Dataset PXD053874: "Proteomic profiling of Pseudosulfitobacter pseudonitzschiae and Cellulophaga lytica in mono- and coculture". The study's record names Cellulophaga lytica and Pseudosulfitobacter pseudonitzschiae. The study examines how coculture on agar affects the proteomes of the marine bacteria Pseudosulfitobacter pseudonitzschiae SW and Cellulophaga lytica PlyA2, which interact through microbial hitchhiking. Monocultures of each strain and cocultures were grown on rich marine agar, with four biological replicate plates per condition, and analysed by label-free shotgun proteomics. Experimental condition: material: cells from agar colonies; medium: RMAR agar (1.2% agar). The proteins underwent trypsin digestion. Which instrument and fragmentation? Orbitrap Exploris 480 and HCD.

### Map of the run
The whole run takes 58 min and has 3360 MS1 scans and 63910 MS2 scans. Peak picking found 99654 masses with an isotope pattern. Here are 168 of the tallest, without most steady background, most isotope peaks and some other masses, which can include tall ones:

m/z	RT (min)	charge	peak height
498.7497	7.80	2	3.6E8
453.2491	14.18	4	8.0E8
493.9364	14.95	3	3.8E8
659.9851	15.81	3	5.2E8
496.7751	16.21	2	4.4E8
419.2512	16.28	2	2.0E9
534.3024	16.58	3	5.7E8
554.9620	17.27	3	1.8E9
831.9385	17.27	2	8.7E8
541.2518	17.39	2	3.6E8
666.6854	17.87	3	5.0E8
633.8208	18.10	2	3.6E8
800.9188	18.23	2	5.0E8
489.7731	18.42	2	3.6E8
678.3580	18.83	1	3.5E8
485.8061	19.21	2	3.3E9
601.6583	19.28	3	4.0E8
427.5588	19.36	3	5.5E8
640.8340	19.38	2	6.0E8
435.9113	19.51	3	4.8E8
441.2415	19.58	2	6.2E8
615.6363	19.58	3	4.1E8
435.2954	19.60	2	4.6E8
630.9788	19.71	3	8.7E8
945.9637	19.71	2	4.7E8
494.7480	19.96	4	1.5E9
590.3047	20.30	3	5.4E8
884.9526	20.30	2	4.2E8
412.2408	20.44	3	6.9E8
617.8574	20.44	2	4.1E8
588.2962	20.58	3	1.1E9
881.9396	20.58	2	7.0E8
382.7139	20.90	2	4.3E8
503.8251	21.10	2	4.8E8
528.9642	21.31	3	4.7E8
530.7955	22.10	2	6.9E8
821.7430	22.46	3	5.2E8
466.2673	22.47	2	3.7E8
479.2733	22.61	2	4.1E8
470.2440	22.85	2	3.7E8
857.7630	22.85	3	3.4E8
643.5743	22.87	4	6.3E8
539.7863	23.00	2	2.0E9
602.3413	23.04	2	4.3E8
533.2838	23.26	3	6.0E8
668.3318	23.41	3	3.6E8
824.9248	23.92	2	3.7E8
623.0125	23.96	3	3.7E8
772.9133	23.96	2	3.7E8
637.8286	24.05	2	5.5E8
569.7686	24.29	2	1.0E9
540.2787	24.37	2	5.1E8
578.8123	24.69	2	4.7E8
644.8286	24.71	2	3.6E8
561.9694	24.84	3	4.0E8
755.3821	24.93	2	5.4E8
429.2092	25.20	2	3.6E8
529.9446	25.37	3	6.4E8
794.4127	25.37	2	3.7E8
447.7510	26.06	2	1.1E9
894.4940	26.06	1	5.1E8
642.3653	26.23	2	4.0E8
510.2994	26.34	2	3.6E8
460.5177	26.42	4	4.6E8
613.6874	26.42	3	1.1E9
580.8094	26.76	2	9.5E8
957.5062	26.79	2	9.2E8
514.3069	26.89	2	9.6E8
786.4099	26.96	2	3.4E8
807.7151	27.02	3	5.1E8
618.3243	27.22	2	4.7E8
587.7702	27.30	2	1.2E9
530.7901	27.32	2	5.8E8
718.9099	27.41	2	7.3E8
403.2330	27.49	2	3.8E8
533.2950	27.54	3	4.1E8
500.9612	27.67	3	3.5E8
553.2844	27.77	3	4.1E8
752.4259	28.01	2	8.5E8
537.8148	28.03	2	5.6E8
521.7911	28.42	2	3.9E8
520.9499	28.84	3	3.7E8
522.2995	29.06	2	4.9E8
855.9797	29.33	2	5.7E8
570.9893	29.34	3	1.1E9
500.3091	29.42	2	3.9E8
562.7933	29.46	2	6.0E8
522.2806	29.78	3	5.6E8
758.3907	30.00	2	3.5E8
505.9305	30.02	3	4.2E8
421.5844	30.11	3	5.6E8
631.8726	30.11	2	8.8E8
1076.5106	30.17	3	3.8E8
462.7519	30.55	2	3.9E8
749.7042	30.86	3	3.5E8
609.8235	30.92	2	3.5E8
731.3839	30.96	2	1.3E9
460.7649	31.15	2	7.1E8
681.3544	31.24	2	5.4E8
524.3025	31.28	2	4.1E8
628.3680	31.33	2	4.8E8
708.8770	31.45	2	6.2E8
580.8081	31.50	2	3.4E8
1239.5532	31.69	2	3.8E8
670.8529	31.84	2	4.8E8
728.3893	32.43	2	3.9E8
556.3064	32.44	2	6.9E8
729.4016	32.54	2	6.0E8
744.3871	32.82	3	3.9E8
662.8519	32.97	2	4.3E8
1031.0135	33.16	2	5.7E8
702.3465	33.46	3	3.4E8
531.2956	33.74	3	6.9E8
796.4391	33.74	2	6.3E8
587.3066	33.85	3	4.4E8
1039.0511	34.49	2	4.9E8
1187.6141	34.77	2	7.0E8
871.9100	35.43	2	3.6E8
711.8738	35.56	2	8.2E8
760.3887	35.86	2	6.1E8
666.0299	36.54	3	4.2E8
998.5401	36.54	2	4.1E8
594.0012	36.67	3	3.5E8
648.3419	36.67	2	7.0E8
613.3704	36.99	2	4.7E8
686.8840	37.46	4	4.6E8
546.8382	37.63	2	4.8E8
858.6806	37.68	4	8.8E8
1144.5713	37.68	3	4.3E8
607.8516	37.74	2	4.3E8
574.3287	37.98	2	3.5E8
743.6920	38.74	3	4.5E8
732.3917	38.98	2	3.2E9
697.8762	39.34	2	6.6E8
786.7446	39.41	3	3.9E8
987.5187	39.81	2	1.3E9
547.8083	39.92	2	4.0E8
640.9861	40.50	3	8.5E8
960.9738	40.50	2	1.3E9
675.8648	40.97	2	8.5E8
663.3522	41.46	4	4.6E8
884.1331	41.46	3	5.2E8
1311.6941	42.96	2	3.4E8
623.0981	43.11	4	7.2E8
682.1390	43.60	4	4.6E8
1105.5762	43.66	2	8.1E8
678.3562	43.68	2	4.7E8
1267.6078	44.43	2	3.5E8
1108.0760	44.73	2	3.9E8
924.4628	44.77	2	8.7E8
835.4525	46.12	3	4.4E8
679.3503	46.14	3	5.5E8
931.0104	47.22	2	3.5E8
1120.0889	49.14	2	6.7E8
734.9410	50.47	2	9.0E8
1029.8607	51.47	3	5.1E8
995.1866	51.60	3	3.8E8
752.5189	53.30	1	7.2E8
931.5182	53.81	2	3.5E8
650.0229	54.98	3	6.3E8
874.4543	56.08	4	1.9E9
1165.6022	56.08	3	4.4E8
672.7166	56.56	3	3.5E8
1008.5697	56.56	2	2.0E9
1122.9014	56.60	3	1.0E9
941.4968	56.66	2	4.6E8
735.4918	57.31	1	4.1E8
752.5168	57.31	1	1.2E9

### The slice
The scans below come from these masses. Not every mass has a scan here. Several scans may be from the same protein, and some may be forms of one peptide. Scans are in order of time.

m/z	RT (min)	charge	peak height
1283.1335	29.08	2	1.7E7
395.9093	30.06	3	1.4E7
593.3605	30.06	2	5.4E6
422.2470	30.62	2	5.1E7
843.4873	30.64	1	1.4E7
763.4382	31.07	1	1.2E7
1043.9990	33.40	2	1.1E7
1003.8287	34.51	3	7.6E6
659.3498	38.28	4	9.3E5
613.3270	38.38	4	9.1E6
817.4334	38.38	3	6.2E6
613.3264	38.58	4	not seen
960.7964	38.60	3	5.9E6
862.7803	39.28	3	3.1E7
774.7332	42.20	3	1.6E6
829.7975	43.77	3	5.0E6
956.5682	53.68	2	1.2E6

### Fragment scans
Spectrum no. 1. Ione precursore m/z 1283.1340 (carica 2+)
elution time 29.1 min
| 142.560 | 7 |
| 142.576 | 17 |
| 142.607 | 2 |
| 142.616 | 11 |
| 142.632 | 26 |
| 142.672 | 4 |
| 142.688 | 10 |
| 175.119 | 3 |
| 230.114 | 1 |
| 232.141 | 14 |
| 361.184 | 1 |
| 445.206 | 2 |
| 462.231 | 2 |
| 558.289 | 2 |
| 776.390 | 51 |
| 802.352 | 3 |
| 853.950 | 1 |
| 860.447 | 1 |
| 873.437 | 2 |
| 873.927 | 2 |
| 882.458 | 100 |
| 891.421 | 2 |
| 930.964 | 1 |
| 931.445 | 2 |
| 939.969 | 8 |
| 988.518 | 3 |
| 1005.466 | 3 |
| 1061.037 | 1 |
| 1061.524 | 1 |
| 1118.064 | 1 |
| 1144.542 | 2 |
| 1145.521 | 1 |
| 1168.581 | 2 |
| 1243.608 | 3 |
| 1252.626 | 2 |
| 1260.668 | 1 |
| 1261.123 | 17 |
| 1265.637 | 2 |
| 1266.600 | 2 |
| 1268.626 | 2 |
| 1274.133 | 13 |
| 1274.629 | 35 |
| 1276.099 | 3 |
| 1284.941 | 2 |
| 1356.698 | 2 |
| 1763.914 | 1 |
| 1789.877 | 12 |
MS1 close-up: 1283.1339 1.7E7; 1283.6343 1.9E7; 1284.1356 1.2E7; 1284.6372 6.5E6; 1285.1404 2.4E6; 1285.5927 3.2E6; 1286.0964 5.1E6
Fragment annotation: -
Shortlist: no confident match

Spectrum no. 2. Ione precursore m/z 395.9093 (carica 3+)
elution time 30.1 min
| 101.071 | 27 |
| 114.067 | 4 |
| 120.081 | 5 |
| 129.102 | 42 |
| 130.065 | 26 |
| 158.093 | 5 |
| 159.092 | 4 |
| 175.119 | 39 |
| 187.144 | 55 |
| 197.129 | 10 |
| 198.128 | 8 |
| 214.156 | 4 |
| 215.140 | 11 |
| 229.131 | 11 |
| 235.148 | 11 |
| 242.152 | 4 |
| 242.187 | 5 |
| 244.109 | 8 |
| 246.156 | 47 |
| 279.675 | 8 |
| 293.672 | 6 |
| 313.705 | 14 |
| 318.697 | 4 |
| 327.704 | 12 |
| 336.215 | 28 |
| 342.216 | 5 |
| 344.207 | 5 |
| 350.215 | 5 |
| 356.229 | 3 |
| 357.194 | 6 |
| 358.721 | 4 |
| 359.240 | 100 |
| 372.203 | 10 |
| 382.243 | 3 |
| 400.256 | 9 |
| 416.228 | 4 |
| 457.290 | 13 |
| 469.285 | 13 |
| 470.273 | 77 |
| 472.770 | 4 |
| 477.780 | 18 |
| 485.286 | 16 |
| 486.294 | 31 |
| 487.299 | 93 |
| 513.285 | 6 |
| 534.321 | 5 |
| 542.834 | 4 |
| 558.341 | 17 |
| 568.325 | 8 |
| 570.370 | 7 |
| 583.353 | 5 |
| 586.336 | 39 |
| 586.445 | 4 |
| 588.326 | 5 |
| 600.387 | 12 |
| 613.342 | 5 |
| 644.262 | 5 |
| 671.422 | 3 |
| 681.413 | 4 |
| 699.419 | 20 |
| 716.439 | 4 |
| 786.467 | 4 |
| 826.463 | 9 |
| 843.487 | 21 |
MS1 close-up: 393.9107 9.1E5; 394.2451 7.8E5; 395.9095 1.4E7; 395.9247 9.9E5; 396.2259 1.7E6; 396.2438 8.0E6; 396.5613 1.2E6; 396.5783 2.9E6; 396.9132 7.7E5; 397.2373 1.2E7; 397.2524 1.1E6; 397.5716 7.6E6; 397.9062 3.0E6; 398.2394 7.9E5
Fragment annotation: y1 +R at 175.119, y2 +A at 246.156, y3 +I at 359.240, y4 +Q at 487.299, y5 +L at 600.387, y6 +W at 786.467, y7 +G at 843.487, y8 2+ +K at 486.294, y9 2+ +L at 542.834, b2 +TL at 215.140, b4 +KG at 400.256, b5 +W at 586.336, b5 2+ at 293.672, b6 +L at 699.419, b6 2+ at 350.215, y1-NH3 at 158.093, y2-NH3 at 229.131, y3-NH3 at 342.216, y4-NH3 at 470.273, y5-NH3 at 583.353, y7-NH3 at 826.463, y8-NH3 2+ at 477.780, y9-NH3 2+ at 534.321, b2-H2O at 197.129, b4-H2O at 382.243, b5-H2O at 568.325, b6-H2O at 681.413, a2 at 187.144, a5 at 558.341, a6 at 671.422, int(LQ-CO) at 214.156, int(LQ) at 242.152, int(LK) at 242.187, int(GW) at 244.109, int(GWL) at 357.194, int(KGW) at 372.203, int(LKGW) at 485.286, immonium Q at 101.071, immonium W at 159.092
Shortlist:
#1 TLKGWLQIAR, probability 99%

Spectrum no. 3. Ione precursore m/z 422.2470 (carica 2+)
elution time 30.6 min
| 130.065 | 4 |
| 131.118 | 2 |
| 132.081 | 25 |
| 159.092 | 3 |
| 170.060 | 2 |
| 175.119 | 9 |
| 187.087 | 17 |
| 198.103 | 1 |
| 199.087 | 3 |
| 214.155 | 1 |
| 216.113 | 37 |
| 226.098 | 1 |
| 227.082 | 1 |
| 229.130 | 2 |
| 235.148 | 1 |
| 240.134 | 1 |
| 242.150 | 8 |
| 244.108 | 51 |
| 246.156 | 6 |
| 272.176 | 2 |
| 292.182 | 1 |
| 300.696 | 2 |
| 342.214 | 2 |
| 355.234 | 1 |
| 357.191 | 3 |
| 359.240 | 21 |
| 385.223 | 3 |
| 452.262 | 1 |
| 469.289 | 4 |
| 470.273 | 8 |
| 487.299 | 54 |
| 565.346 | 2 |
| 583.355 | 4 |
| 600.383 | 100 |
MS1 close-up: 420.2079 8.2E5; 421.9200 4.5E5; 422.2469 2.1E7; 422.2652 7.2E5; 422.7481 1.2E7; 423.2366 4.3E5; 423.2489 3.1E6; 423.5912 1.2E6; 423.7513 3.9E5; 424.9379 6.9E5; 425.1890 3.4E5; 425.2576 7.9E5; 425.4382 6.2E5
Against scan 2, the neutral mass is about 342.23 Da lighter. Recurring here: scan 2's y1, y2, y3, y4 and y5. Shifted by that mass: scan 2's b5 to 244.108 (b2 here), b6 to 357.191 (b3 here).
Fragment annotation: y1 +R at 175.119, y2 +A at 246.156, y3 +I at 359.240, y4 +Q at 487.299, y5 +L at 600.383, y5 2+ at 300.696, b2 +GW at 244.108, b3 +L at 357.191, y2-NH3 at 229.130, y3-NH3 at 342.214, y4-H2O at 469.289, y4-NH3 at 470.273, y5-NH3 at 583.355, y5-NH3 2+ at 292.182, y6-NH3 2+ at 385.223, b2-H2O at 226.098, a2 at 216.113, int(LQ-CO) at 214.155, int(LQ) at 242.150, int(LQI) at 355.234, immonium W at 159.092
Shortlist:
#1 GWLQIAR, probability 99%

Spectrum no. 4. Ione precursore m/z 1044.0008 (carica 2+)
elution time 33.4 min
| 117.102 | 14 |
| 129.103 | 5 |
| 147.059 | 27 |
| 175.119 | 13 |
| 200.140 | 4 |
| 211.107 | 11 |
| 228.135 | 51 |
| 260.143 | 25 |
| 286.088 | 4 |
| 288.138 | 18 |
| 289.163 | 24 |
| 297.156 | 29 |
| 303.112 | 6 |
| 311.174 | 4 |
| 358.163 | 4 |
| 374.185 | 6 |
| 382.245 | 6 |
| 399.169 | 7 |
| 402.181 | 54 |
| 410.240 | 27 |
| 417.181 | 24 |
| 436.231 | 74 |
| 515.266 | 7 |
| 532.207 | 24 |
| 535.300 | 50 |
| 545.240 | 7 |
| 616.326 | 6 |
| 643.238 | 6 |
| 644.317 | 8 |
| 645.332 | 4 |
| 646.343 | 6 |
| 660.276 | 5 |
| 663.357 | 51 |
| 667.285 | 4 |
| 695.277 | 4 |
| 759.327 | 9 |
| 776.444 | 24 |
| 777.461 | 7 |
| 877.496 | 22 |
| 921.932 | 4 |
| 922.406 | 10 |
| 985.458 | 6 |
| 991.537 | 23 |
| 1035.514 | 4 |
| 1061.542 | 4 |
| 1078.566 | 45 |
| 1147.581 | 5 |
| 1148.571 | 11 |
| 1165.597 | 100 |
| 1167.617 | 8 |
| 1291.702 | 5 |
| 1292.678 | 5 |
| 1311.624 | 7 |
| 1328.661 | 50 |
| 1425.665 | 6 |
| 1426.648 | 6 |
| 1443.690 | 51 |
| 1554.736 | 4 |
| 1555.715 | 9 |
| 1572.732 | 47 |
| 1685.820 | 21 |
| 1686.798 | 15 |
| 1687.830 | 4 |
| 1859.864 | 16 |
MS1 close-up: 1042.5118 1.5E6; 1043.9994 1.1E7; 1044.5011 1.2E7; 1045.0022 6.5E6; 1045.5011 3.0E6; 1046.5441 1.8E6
Fragment annotation: y1 +R at 175.119, y2 +N at 289.163, y3 +F at 436.231, y4 +V at 535.300, y5 +Q at 663.357, y6 +L at 776.444, y7 +T at 877.496, y8 +N at 991.537, y9 +S at 1078.566, y10 +S at 1165.597, y11 +Y at 1328.661, y12 +D at 1443.690, y13 +E at 1572.732, y14 +L at 1685.820, y15 +C[+71.0371] at 1859.864, b2 +VQ at 228.135, b3 +C[+71.0371] at 402.181, b4 +L at 515.266, b7 +EDY at 922.406, y9-NH3 at 1061.542, y10-H2O at 1147.581, y10-NH3 at 1148.571, y11-NH3 at 1311.624, y13-H2O at 1554.736, y13-NH3 at 1555.715, y16-H2O 2+ at 985.458, b2-NH3 at 211.107, a2 at 200.140, a3 at 374.185, int(C[+71.0371]L-CO) at 260.143, int(C[+71.0371]L) at 288.138, int(QC[+71.0371]) at 303.112, int(LED) at 358.163, int(C[+71.0371]LE-H2O) at 399.169, int(C[+71.0371]LE) at 417.181, int(C[+71.0371]LED) at 532.207, int(QC[+71.0371]LE) at 545.240
Shortlist:
#1 VQC[+71.0371]LEDYSSNTLQVFNR, probability 90%

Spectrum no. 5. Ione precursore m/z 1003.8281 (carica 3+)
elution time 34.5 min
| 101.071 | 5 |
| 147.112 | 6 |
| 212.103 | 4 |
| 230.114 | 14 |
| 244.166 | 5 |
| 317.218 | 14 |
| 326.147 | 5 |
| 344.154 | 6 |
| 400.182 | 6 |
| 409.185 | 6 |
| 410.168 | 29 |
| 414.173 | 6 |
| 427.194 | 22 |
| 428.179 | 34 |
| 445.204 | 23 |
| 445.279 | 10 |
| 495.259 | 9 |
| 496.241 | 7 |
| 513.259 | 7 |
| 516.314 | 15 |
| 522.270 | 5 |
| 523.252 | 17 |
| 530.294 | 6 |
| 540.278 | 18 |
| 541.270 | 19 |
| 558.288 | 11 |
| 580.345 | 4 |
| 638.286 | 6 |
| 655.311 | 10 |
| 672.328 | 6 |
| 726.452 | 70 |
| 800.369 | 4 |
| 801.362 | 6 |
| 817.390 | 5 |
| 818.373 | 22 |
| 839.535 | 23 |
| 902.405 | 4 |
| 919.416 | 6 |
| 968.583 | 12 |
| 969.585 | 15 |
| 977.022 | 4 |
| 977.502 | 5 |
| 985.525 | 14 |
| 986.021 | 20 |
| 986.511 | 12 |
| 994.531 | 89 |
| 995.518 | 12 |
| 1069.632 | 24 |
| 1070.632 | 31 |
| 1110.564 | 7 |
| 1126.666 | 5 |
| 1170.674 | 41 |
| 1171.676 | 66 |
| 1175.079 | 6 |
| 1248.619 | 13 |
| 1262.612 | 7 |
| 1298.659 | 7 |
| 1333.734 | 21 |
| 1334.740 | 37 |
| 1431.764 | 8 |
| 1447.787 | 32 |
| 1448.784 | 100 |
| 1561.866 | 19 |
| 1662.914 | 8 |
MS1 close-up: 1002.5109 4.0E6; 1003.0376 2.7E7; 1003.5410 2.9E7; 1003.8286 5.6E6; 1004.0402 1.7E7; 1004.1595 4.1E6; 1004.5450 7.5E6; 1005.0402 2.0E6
Fragment annotation: y1 +K at 147.112, y11 at 1126.666, y20 2+ at 1110.564, y21 2+ +E at 1175.079, y22 2+ +F at 1248.619, b4 at 414.173, immonium Q at 101.071
Shortlist:
#1 NGNQVFETVNYSNNWDGVANVNGVLRK isolated at M+1, probability 90%

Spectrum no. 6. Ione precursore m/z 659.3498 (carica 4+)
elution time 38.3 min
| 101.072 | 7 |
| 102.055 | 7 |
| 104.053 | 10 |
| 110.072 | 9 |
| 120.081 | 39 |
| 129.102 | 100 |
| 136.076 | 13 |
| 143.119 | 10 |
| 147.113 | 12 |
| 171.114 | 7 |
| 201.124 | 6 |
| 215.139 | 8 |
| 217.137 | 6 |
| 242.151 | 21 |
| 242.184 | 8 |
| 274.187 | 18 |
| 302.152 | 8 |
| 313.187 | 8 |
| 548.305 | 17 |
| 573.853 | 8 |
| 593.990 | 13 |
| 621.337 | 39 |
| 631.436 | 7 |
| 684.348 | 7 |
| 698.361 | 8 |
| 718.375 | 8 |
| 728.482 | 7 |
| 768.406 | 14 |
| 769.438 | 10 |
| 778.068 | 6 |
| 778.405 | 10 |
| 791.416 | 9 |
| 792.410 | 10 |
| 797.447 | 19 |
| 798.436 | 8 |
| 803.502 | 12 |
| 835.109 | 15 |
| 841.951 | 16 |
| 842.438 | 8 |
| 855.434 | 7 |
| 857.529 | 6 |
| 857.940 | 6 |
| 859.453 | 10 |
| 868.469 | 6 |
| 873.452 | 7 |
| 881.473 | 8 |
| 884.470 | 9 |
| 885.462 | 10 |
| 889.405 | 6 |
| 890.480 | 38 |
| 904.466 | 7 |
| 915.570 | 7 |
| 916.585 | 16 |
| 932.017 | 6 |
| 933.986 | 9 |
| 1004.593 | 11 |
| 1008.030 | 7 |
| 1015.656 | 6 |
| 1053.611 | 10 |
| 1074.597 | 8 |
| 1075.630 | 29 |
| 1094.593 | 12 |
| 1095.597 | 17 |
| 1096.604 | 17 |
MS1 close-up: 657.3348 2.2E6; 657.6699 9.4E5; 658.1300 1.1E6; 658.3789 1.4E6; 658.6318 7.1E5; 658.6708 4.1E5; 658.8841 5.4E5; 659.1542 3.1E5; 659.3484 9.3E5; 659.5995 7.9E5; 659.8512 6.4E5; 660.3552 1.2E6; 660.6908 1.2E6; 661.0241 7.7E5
Fragment annotation: y1 +K at 147.113, y13 2+ at 791.416, y14 2+ +T at 841.951, y15 2+ +P at 890.480, y15 3+ at 593.990, y16 2+ +S at 933.986, b5 at 621.337, b6 +F at 768.406, b7 +S at 855.434, y1-H2O at 129.102, y15-H2O 2+ at 881.473, b12-H2O 2+ at 684.348, immonium Q at 101.072, immonium E at 102.055, immonium H at 110.072, immonium F at 120.081
Shortlist:
#1 HIIEQFSPTAFNAKEWAELFKK, probability 90%

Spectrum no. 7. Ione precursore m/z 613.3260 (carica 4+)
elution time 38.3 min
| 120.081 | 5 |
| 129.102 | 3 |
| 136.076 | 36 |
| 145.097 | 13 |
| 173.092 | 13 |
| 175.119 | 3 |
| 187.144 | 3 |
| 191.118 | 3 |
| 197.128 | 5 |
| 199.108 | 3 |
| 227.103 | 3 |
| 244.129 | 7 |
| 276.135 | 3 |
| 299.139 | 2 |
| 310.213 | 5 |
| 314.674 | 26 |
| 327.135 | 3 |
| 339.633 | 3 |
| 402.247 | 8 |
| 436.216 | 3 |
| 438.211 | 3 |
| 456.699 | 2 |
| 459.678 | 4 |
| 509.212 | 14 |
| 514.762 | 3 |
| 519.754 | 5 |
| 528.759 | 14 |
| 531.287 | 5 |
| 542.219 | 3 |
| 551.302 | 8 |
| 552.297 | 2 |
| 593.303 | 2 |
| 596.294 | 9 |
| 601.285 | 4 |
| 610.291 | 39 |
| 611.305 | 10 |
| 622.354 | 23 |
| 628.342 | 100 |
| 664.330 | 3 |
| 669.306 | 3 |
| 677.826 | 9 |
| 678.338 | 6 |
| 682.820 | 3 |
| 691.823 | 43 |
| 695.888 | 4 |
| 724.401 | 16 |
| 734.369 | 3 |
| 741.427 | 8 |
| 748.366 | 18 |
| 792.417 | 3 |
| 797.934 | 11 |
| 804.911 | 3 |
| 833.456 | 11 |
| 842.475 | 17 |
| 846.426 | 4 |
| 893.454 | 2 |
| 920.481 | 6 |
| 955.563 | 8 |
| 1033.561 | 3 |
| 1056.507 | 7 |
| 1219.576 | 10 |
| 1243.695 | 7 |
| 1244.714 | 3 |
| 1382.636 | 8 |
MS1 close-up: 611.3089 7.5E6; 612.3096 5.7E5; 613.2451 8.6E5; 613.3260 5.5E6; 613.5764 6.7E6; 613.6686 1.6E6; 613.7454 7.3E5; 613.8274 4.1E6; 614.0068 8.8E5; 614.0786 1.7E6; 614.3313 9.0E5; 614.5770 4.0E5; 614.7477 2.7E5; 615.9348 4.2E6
Fragment annotation: y1 +R at 175.119, y3 +LN at 402.247, y4 +E at 531.287, y5 +P at 628.342, y5 2+ at 314.674, y6 +I at 741.427, y7 +T at 842.475, y8 +L at 955.563, b4 at 438.211, b9 at 893.454, b10 +Y at 1056.507, b10 2+ at 528.759, b11 +Y at 1219.576, b11 2+ at 610.291, b12 +Y at 1382.636, b12 2+ at 691.823, b13 2+ +I at 748.366, b14 2+ +L at 804.911, y6-NH3 at 724.401, b10-H2O 2+ at 519.754, b11-H2O 2+ at 601.285, b12-H2O 2+ at 682.820, b15-H2O 2+ at 846.426, int(PE-CO) at 199.108, int(PE) at 227.103, int(YY-CO) at 299.139, int(YY) at 327.135, immonium Y at 136.076
Shortlist:
#1 KGDHLPSGTYYYILTIPELNR, probability 98%

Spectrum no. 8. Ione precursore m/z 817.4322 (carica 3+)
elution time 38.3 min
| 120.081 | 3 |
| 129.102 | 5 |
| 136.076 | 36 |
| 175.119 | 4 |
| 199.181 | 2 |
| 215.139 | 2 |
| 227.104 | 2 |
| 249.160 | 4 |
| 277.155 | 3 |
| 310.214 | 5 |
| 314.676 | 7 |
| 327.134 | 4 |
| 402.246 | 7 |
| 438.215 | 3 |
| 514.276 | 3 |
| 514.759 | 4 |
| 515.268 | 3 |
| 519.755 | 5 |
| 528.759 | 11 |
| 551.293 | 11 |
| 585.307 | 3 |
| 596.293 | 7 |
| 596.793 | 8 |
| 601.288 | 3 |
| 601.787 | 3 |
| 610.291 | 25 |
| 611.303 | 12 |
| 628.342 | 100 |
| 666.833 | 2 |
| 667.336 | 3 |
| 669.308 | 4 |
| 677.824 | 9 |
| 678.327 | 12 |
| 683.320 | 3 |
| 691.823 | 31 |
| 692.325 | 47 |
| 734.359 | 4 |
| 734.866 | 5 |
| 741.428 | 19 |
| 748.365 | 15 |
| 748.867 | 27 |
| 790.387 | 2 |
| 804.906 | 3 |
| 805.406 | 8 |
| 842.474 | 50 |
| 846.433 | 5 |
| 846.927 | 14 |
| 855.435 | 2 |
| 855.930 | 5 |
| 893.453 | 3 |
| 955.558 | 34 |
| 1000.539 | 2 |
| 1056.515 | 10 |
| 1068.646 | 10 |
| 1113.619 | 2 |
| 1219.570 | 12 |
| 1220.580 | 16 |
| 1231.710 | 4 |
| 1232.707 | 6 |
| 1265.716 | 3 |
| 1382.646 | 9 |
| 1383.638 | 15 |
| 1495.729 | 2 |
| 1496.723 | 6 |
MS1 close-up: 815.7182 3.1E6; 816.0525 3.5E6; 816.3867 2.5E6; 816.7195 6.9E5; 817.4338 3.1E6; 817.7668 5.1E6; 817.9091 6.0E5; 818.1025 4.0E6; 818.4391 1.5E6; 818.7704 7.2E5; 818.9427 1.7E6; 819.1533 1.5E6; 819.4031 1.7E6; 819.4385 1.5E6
Same neutral mass as scan 7, in a different charge state and at about the same time. The peaks in common include that scan's b14 2+, y1, y3, y5, y5 2+, y6, y7 and y8.
Fragment annotation: y1 +R at 175.119, y3 +LN at 402.246, y5 +PE at 628.342, y5 2+ at 314.676, y6 +I at 741.428, y7 +T at 842.474, y8 +L at 955.558, y9 +I at 1068.646, y10 +Y at 1231.710, b4 at 438.215, b5 +L at 551.293, b9 at 893.453, b10 +Y at 1056.515, b10 2+ at 528.759, b11 +Y at 1219.570, b11 2+ at 610.291, b12 +Y at 1382.646, b12 2+ at 691.823, b13 +I at 1495.729, b13 2+ at 748.365, b14 2+ +L at 804.906, b15 2+ +T at 855.435, b10-H2O 2+ at 519.755, b11-H2O 2+ at 601.288, b11-NH3 2+ at 601.787, b12-NH3 2+ at 683.320, b15-H2O 2+ at 846.433, b15-NH3 2+ at 846.927, int(LT) at 215.139, int(PE) at 227.104, int(YI-CO) at 249.160, int(YI) at 277.155, int(YY) at 327.134, immonium Y at 136.076, b12 2+ isotope at 692.325, b13 2+ isotope at 748.867, b11 isotope at 1220.580, y10 isotope at 1232.707, b12 isotope at 1383.638
Shortlist:
#1 KGDHLPSGTYYYILTIPELNR, probability 99%

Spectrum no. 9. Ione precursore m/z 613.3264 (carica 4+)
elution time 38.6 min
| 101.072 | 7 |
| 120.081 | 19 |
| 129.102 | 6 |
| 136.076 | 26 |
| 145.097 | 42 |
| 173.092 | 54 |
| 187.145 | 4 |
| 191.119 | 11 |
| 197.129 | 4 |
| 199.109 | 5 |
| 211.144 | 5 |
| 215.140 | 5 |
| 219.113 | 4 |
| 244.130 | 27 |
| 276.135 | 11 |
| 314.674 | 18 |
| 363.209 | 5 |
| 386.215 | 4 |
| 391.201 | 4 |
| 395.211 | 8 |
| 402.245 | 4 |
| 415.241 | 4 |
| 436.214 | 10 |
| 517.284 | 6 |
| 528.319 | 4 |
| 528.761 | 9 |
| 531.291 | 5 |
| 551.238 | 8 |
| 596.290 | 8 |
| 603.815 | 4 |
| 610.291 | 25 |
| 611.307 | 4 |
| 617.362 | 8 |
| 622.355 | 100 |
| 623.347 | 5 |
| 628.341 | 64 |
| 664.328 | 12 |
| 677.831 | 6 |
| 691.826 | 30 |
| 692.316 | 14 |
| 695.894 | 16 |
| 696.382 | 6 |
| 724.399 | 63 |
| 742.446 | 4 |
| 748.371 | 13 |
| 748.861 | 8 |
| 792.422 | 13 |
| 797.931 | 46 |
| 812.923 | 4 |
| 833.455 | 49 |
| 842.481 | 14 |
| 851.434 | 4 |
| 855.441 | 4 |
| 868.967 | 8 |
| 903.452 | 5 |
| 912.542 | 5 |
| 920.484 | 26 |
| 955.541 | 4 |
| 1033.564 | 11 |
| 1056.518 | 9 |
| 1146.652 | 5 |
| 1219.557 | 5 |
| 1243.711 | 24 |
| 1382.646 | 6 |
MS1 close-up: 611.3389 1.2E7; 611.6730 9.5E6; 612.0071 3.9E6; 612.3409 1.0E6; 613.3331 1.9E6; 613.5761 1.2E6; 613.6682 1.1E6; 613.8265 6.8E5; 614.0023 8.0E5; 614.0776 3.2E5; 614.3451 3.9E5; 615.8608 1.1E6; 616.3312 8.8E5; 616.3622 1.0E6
The same precursor as scan 7 and at about the same time. The peaks in common include that scan's b12, b12 2+, b13 2+, y3, y4, y5, y5 2+ and y7.
Fragment annotation: y3 +LNR at 402.245, y4 +E at 531.291, y5 +P at 628.341, y5 2+ at 314.674, y7 +TI at 842.481, y8 +L at 955.541, b10 at 1056.518, b10 2+ at 528.761, b11 +Y at 1219.557, b11 2+ at 610.291, b12 +Y at 1382.646, b12 2+ at 691.826, b13 2+ +I at 748.371, b15 2+ +LT at 855.441, y5-NH3 at 611.307, y6-NH3 at 724.399, b16-NH3 2+ at 903.452, immonium Y at 136.076
Shortlist:
#1 KGDHLPSGTYYYILTIPELNR, probability 90%

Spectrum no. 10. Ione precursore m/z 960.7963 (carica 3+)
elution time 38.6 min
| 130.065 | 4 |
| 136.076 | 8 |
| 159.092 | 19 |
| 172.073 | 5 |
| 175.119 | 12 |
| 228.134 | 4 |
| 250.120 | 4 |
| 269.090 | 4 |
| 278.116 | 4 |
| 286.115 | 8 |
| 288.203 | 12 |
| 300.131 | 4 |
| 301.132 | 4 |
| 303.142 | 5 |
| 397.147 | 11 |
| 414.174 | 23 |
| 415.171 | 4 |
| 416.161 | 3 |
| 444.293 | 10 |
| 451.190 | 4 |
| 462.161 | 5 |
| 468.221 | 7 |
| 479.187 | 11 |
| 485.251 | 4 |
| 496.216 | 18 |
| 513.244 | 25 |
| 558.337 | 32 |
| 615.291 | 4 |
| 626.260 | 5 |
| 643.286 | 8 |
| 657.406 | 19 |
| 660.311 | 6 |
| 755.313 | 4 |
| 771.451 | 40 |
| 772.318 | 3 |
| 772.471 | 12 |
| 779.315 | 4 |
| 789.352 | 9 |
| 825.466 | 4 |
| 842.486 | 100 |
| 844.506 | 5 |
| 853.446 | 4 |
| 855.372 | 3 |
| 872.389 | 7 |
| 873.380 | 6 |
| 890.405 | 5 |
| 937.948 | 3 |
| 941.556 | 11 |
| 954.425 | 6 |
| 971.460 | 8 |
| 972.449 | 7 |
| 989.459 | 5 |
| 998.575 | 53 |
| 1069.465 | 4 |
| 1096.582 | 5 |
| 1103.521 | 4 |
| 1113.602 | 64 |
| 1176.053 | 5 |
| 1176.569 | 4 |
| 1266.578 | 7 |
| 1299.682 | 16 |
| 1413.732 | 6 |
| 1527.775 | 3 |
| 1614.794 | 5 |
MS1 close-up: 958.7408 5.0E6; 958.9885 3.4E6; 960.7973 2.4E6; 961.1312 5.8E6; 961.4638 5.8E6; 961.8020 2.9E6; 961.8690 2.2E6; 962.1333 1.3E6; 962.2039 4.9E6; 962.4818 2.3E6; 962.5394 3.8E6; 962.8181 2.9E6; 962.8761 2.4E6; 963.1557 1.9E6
Fragment annotation: y1 +R at 175.119, y2 +L at 288.203, y4 +GV at 444.293, y5 +N at 558.337, y6 +V at 657.406, y7 +N at 771.451, y8 +A at 842.486, y9 +V at 941.556, y10 +G at 998.575, y11 +D at 1113.602, y12 +W at 1299.682, y13 +N at 1413.732, y14 +N at 1527.775, y15 +S at 1614.794, b2 +NG at 172.073, b3 +N at 286.115, b4 +Q at 414.174, b5 +V at 513.244, b6 +F at 660.311, b7 +E at 789.352, b8 +T at 890.405, b10 +VN at 1103.521, b11 +Y at 1266.578, y8-NH3 at 825.466, y11-NH3 at 1096.582, y17-NH3 2+ at 937.948, y21-NH3 2+ at 1176.053, b3-NH3 at 269.090, b4-NH3 at 397.147, b5-NH3 at 496.216, b6-NH3 at 643.286, b8-H2O at 872.389, b8-NH3 at 873.380, b9-H2O at 971.460, b9-NH3 at 972.449, a5 at 485.251, int(QV) at 228.134, int(NY-CO) at 250.120, int(NY) at 278.116, int(GNQ) at 300.131, int(NW) at 301.132, int(NNW) at 415.171, int(NYSN) at 479.187, immonium Y at 136.076, immonium W at 159.092
Shortlist:
#1 NGNQVFETVNYSNNWDGVANVNGVLR, probability 99%

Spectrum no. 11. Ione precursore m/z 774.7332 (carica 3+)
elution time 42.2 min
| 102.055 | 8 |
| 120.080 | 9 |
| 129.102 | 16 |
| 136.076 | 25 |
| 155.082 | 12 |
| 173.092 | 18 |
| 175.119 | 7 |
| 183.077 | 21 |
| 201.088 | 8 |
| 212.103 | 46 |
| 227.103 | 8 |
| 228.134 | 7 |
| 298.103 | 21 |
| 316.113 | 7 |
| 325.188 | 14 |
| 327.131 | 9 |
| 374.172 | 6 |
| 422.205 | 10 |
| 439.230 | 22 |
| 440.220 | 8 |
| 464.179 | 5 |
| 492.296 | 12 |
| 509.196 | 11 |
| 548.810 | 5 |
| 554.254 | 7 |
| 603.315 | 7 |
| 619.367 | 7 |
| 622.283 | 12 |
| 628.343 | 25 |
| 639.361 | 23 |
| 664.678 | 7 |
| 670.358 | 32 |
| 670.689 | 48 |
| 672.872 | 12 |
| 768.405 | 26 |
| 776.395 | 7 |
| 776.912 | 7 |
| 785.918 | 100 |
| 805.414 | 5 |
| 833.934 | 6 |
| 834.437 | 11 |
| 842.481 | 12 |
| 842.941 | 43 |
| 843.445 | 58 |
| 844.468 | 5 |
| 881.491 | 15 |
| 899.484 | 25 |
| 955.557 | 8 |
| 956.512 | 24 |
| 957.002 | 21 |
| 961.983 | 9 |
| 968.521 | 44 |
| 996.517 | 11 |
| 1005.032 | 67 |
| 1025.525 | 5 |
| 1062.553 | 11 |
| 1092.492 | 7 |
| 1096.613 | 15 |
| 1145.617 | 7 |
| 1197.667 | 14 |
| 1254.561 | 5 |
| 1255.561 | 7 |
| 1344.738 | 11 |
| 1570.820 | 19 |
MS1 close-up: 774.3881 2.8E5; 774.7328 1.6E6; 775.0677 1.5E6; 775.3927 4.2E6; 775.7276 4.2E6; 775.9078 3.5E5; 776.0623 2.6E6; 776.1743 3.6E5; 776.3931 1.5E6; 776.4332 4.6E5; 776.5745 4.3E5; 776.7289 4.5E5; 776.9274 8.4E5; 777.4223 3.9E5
Against scan 8, this peptide measures about 128.10 Da lighter. Recurring here: that scan's y1, y5, y7 and y8.
Fragment annotation: y1 +R at 175.119, y5 at 628.343, y7 +TI at 842.481, y8 +L at 955.557, b4 2+ at 212.103, b8-H2O 2+ at 374.172, immonium E at 102.055, immonium Y at 136.076
Shortlist:
#1 GDHLPSGTYYYILTIPELNR, probability 90%

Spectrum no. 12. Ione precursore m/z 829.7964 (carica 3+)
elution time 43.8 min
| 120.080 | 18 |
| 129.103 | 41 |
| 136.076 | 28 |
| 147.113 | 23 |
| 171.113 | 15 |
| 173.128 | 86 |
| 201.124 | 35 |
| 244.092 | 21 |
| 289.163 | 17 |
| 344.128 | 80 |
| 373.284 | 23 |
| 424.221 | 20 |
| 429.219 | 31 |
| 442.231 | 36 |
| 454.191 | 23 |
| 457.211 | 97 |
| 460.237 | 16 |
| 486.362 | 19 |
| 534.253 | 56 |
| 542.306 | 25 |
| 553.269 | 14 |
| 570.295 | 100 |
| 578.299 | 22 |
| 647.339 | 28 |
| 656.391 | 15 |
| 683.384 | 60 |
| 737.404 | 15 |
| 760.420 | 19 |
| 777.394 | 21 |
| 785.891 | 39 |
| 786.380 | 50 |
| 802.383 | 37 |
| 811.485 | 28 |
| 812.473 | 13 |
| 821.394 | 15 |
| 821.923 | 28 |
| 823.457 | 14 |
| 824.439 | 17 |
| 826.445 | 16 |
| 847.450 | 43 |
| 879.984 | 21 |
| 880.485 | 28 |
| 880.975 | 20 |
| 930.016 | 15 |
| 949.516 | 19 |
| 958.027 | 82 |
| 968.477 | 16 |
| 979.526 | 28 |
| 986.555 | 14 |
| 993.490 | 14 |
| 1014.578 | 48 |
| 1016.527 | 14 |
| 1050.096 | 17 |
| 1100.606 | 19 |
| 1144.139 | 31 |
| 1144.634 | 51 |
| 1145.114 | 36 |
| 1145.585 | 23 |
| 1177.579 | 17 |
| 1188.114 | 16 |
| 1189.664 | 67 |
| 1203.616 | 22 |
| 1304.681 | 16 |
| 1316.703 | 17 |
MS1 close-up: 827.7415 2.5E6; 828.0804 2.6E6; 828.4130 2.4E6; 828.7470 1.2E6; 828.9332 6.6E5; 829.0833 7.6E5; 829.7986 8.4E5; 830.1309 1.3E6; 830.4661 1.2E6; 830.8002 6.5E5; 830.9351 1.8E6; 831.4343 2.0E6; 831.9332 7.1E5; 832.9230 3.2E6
Fragment annotation: y1 +K at 147.113, y5 at 534.253, y6 +L at 647.339, y7 +L at 760.420, y8 +S at 847.450, y11 +ENI at 1203.616, y12 +I at 1316.703, y15 2+ +NSK at 823.457, y16 2+ +L at 879.984, y18 2+ +GV at 958.027, y19 2+ +I at 1014.578, y20 2+ +A at 1050.096, y21 2+ +T at 1100.606, y22 2+ +S at 1144.139, b2 +SL at 201.124, b5 +STA at 460.237, y1-H2O at 129.103, y18-NH3 2+ at 949.516, b5-H2O at 442.231, a2 at 173.128, y16 2+ isotope at 880.485, y22 2+ isotope at 1144.634
Shortlist:
#1 SLSTAIGVLNSKIENISLLGSNEK, probability 99%

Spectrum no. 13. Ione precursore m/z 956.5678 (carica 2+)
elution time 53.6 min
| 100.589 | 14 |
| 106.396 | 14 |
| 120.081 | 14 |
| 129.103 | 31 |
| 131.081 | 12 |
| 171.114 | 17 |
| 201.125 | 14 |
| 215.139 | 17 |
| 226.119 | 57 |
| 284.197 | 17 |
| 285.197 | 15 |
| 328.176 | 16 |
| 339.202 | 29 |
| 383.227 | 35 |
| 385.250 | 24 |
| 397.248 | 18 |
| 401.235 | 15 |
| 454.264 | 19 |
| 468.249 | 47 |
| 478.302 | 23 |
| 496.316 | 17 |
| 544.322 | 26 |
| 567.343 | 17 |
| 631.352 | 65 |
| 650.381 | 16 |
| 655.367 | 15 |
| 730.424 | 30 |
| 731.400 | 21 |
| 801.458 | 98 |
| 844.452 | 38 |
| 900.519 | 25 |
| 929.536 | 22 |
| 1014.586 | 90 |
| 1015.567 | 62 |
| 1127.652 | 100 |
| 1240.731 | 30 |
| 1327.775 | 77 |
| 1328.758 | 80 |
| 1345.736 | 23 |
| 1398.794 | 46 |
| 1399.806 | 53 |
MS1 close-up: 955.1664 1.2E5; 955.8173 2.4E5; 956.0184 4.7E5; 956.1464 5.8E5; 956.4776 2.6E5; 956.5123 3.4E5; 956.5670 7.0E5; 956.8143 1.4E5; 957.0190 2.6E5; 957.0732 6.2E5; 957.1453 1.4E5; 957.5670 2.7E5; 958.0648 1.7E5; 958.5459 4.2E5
Fragment annotation: y4 at 544.322, y5 +S at 631.352, y6 +V at 730.424, y7 +A at 801.458, y8 +V at 900.519, y9 +N at 1014.586, y10 +L at 1127.652, y11 +L at 1240.731, y12 +S at 1327.775, y13 +A at 1398.794, b2 +VT at 201.125, b4 +IS at 401.235, b4-H2O at 383.227, b5-H2O at 496.316, b6-H2O at 567.343, int(VA) at 171.114, int(TI) at 215.139, y13 isotope at 1399.806
Shortlist:
#1 VTISLASLLNVAVSQQIR, probability 99%

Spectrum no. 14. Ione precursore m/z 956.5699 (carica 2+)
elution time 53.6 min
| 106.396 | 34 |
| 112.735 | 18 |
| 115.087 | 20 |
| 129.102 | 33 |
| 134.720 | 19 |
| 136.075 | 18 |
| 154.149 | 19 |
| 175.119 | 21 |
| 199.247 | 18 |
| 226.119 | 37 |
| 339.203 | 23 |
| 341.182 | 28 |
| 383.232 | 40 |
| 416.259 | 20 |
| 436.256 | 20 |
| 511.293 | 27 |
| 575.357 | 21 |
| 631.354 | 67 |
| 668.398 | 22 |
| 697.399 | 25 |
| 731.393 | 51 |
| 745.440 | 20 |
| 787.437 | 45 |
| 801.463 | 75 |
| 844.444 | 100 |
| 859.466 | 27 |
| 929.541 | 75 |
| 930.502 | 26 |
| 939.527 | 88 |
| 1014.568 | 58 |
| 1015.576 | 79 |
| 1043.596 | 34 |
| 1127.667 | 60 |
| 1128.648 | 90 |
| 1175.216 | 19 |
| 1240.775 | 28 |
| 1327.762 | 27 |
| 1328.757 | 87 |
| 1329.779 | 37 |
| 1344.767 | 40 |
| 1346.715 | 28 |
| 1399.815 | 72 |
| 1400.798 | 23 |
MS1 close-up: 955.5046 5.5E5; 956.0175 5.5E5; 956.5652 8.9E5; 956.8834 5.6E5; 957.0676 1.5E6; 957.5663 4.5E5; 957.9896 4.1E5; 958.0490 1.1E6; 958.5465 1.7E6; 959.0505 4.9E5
Same precursor as scan 13 and at about the same time. Recurring here: that scan's y5, y7, y9, y10 and y12.
Fragment annotation: y1 +R at 175.119, y3 +QI at 416.259, y5 +SQ at 631.354, y7 +AV at 801.463, y9 +NV at 1014.568, y10 +L at 1127.667, y12 +SL at 1327.762, b4-H2O at 383.232
Shortlist:
#1 VTISLASLLNVAVSQQIR, probability 90%

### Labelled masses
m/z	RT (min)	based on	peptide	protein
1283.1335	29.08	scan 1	unknown	-
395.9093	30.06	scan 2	TLKGWLQIAR	Ig-like domain-containing protein (F0RF61)
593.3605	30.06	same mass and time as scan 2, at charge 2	TLKGWLQIAR	Ig-like domain-containing protein (F0RF61)
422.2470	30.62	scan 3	GWLQIAR	Ig-like domain-containing protein (F0RF61)
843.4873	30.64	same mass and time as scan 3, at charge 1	GWLQIAR	Ig-like domain-containing protein (F0RF61)
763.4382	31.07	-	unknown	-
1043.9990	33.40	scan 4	VQC[+71.0371]LEDYSSNTLQVFNR	Ig-like domain-containing protein (F0RF61)
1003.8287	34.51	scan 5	NGNQVFETVNYSNNWDGVANVNGVLRK isolated at M+1	Ig-like domain-containing protein (F0RF61)
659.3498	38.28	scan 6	HIIEQFSPTAFNAKEWAELFKK	alpha-L-fucosidase (F0R9F3)
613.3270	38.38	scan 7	KGDHLPSGTYYYILTIPELNR	Ig-like domain-containing protein (F0RF61)
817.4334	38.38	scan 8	KGDHLPSGTYYYILTIPELNR	Ig-like domain-containing protein (F0RF61)
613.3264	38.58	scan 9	KGDHLPSGTYYYILTIPELNR	Ig-like domain-containing protein (F0RF61)
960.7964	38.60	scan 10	NGNQVFETVNYSNNWDGVANVNGVLR	Ig-like domain-containing protein (F0RF61)
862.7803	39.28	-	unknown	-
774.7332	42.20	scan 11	GDHLPSGTYYYILTIPELNR	Ig-like domain-containing protein (F0RF61)
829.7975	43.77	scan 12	SLSTAIGVLNSKIENISLLGSNEK	alpha-L-fucosidase (F0R9F3)
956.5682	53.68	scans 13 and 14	VTISLASLLNVAVSQQIR	Ig-like domain-containing protein (F0RF61)

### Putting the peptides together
- Scans 2, 3, 4, 5, 7, 8, 9, 10, 11, 13 and 14: 8 peptides of Ig-like domain-containing protein (Celly_3260, F0RF61). These scans cover residues 343-360 and 1010-1083 of its 1083 residues.
- Scans 6 and 12: 2 peptides of alpha-L-fucosidase (Celly_0440, F0R9F3). These scans cover residues 119-140 and 451-474 of its 521 residues.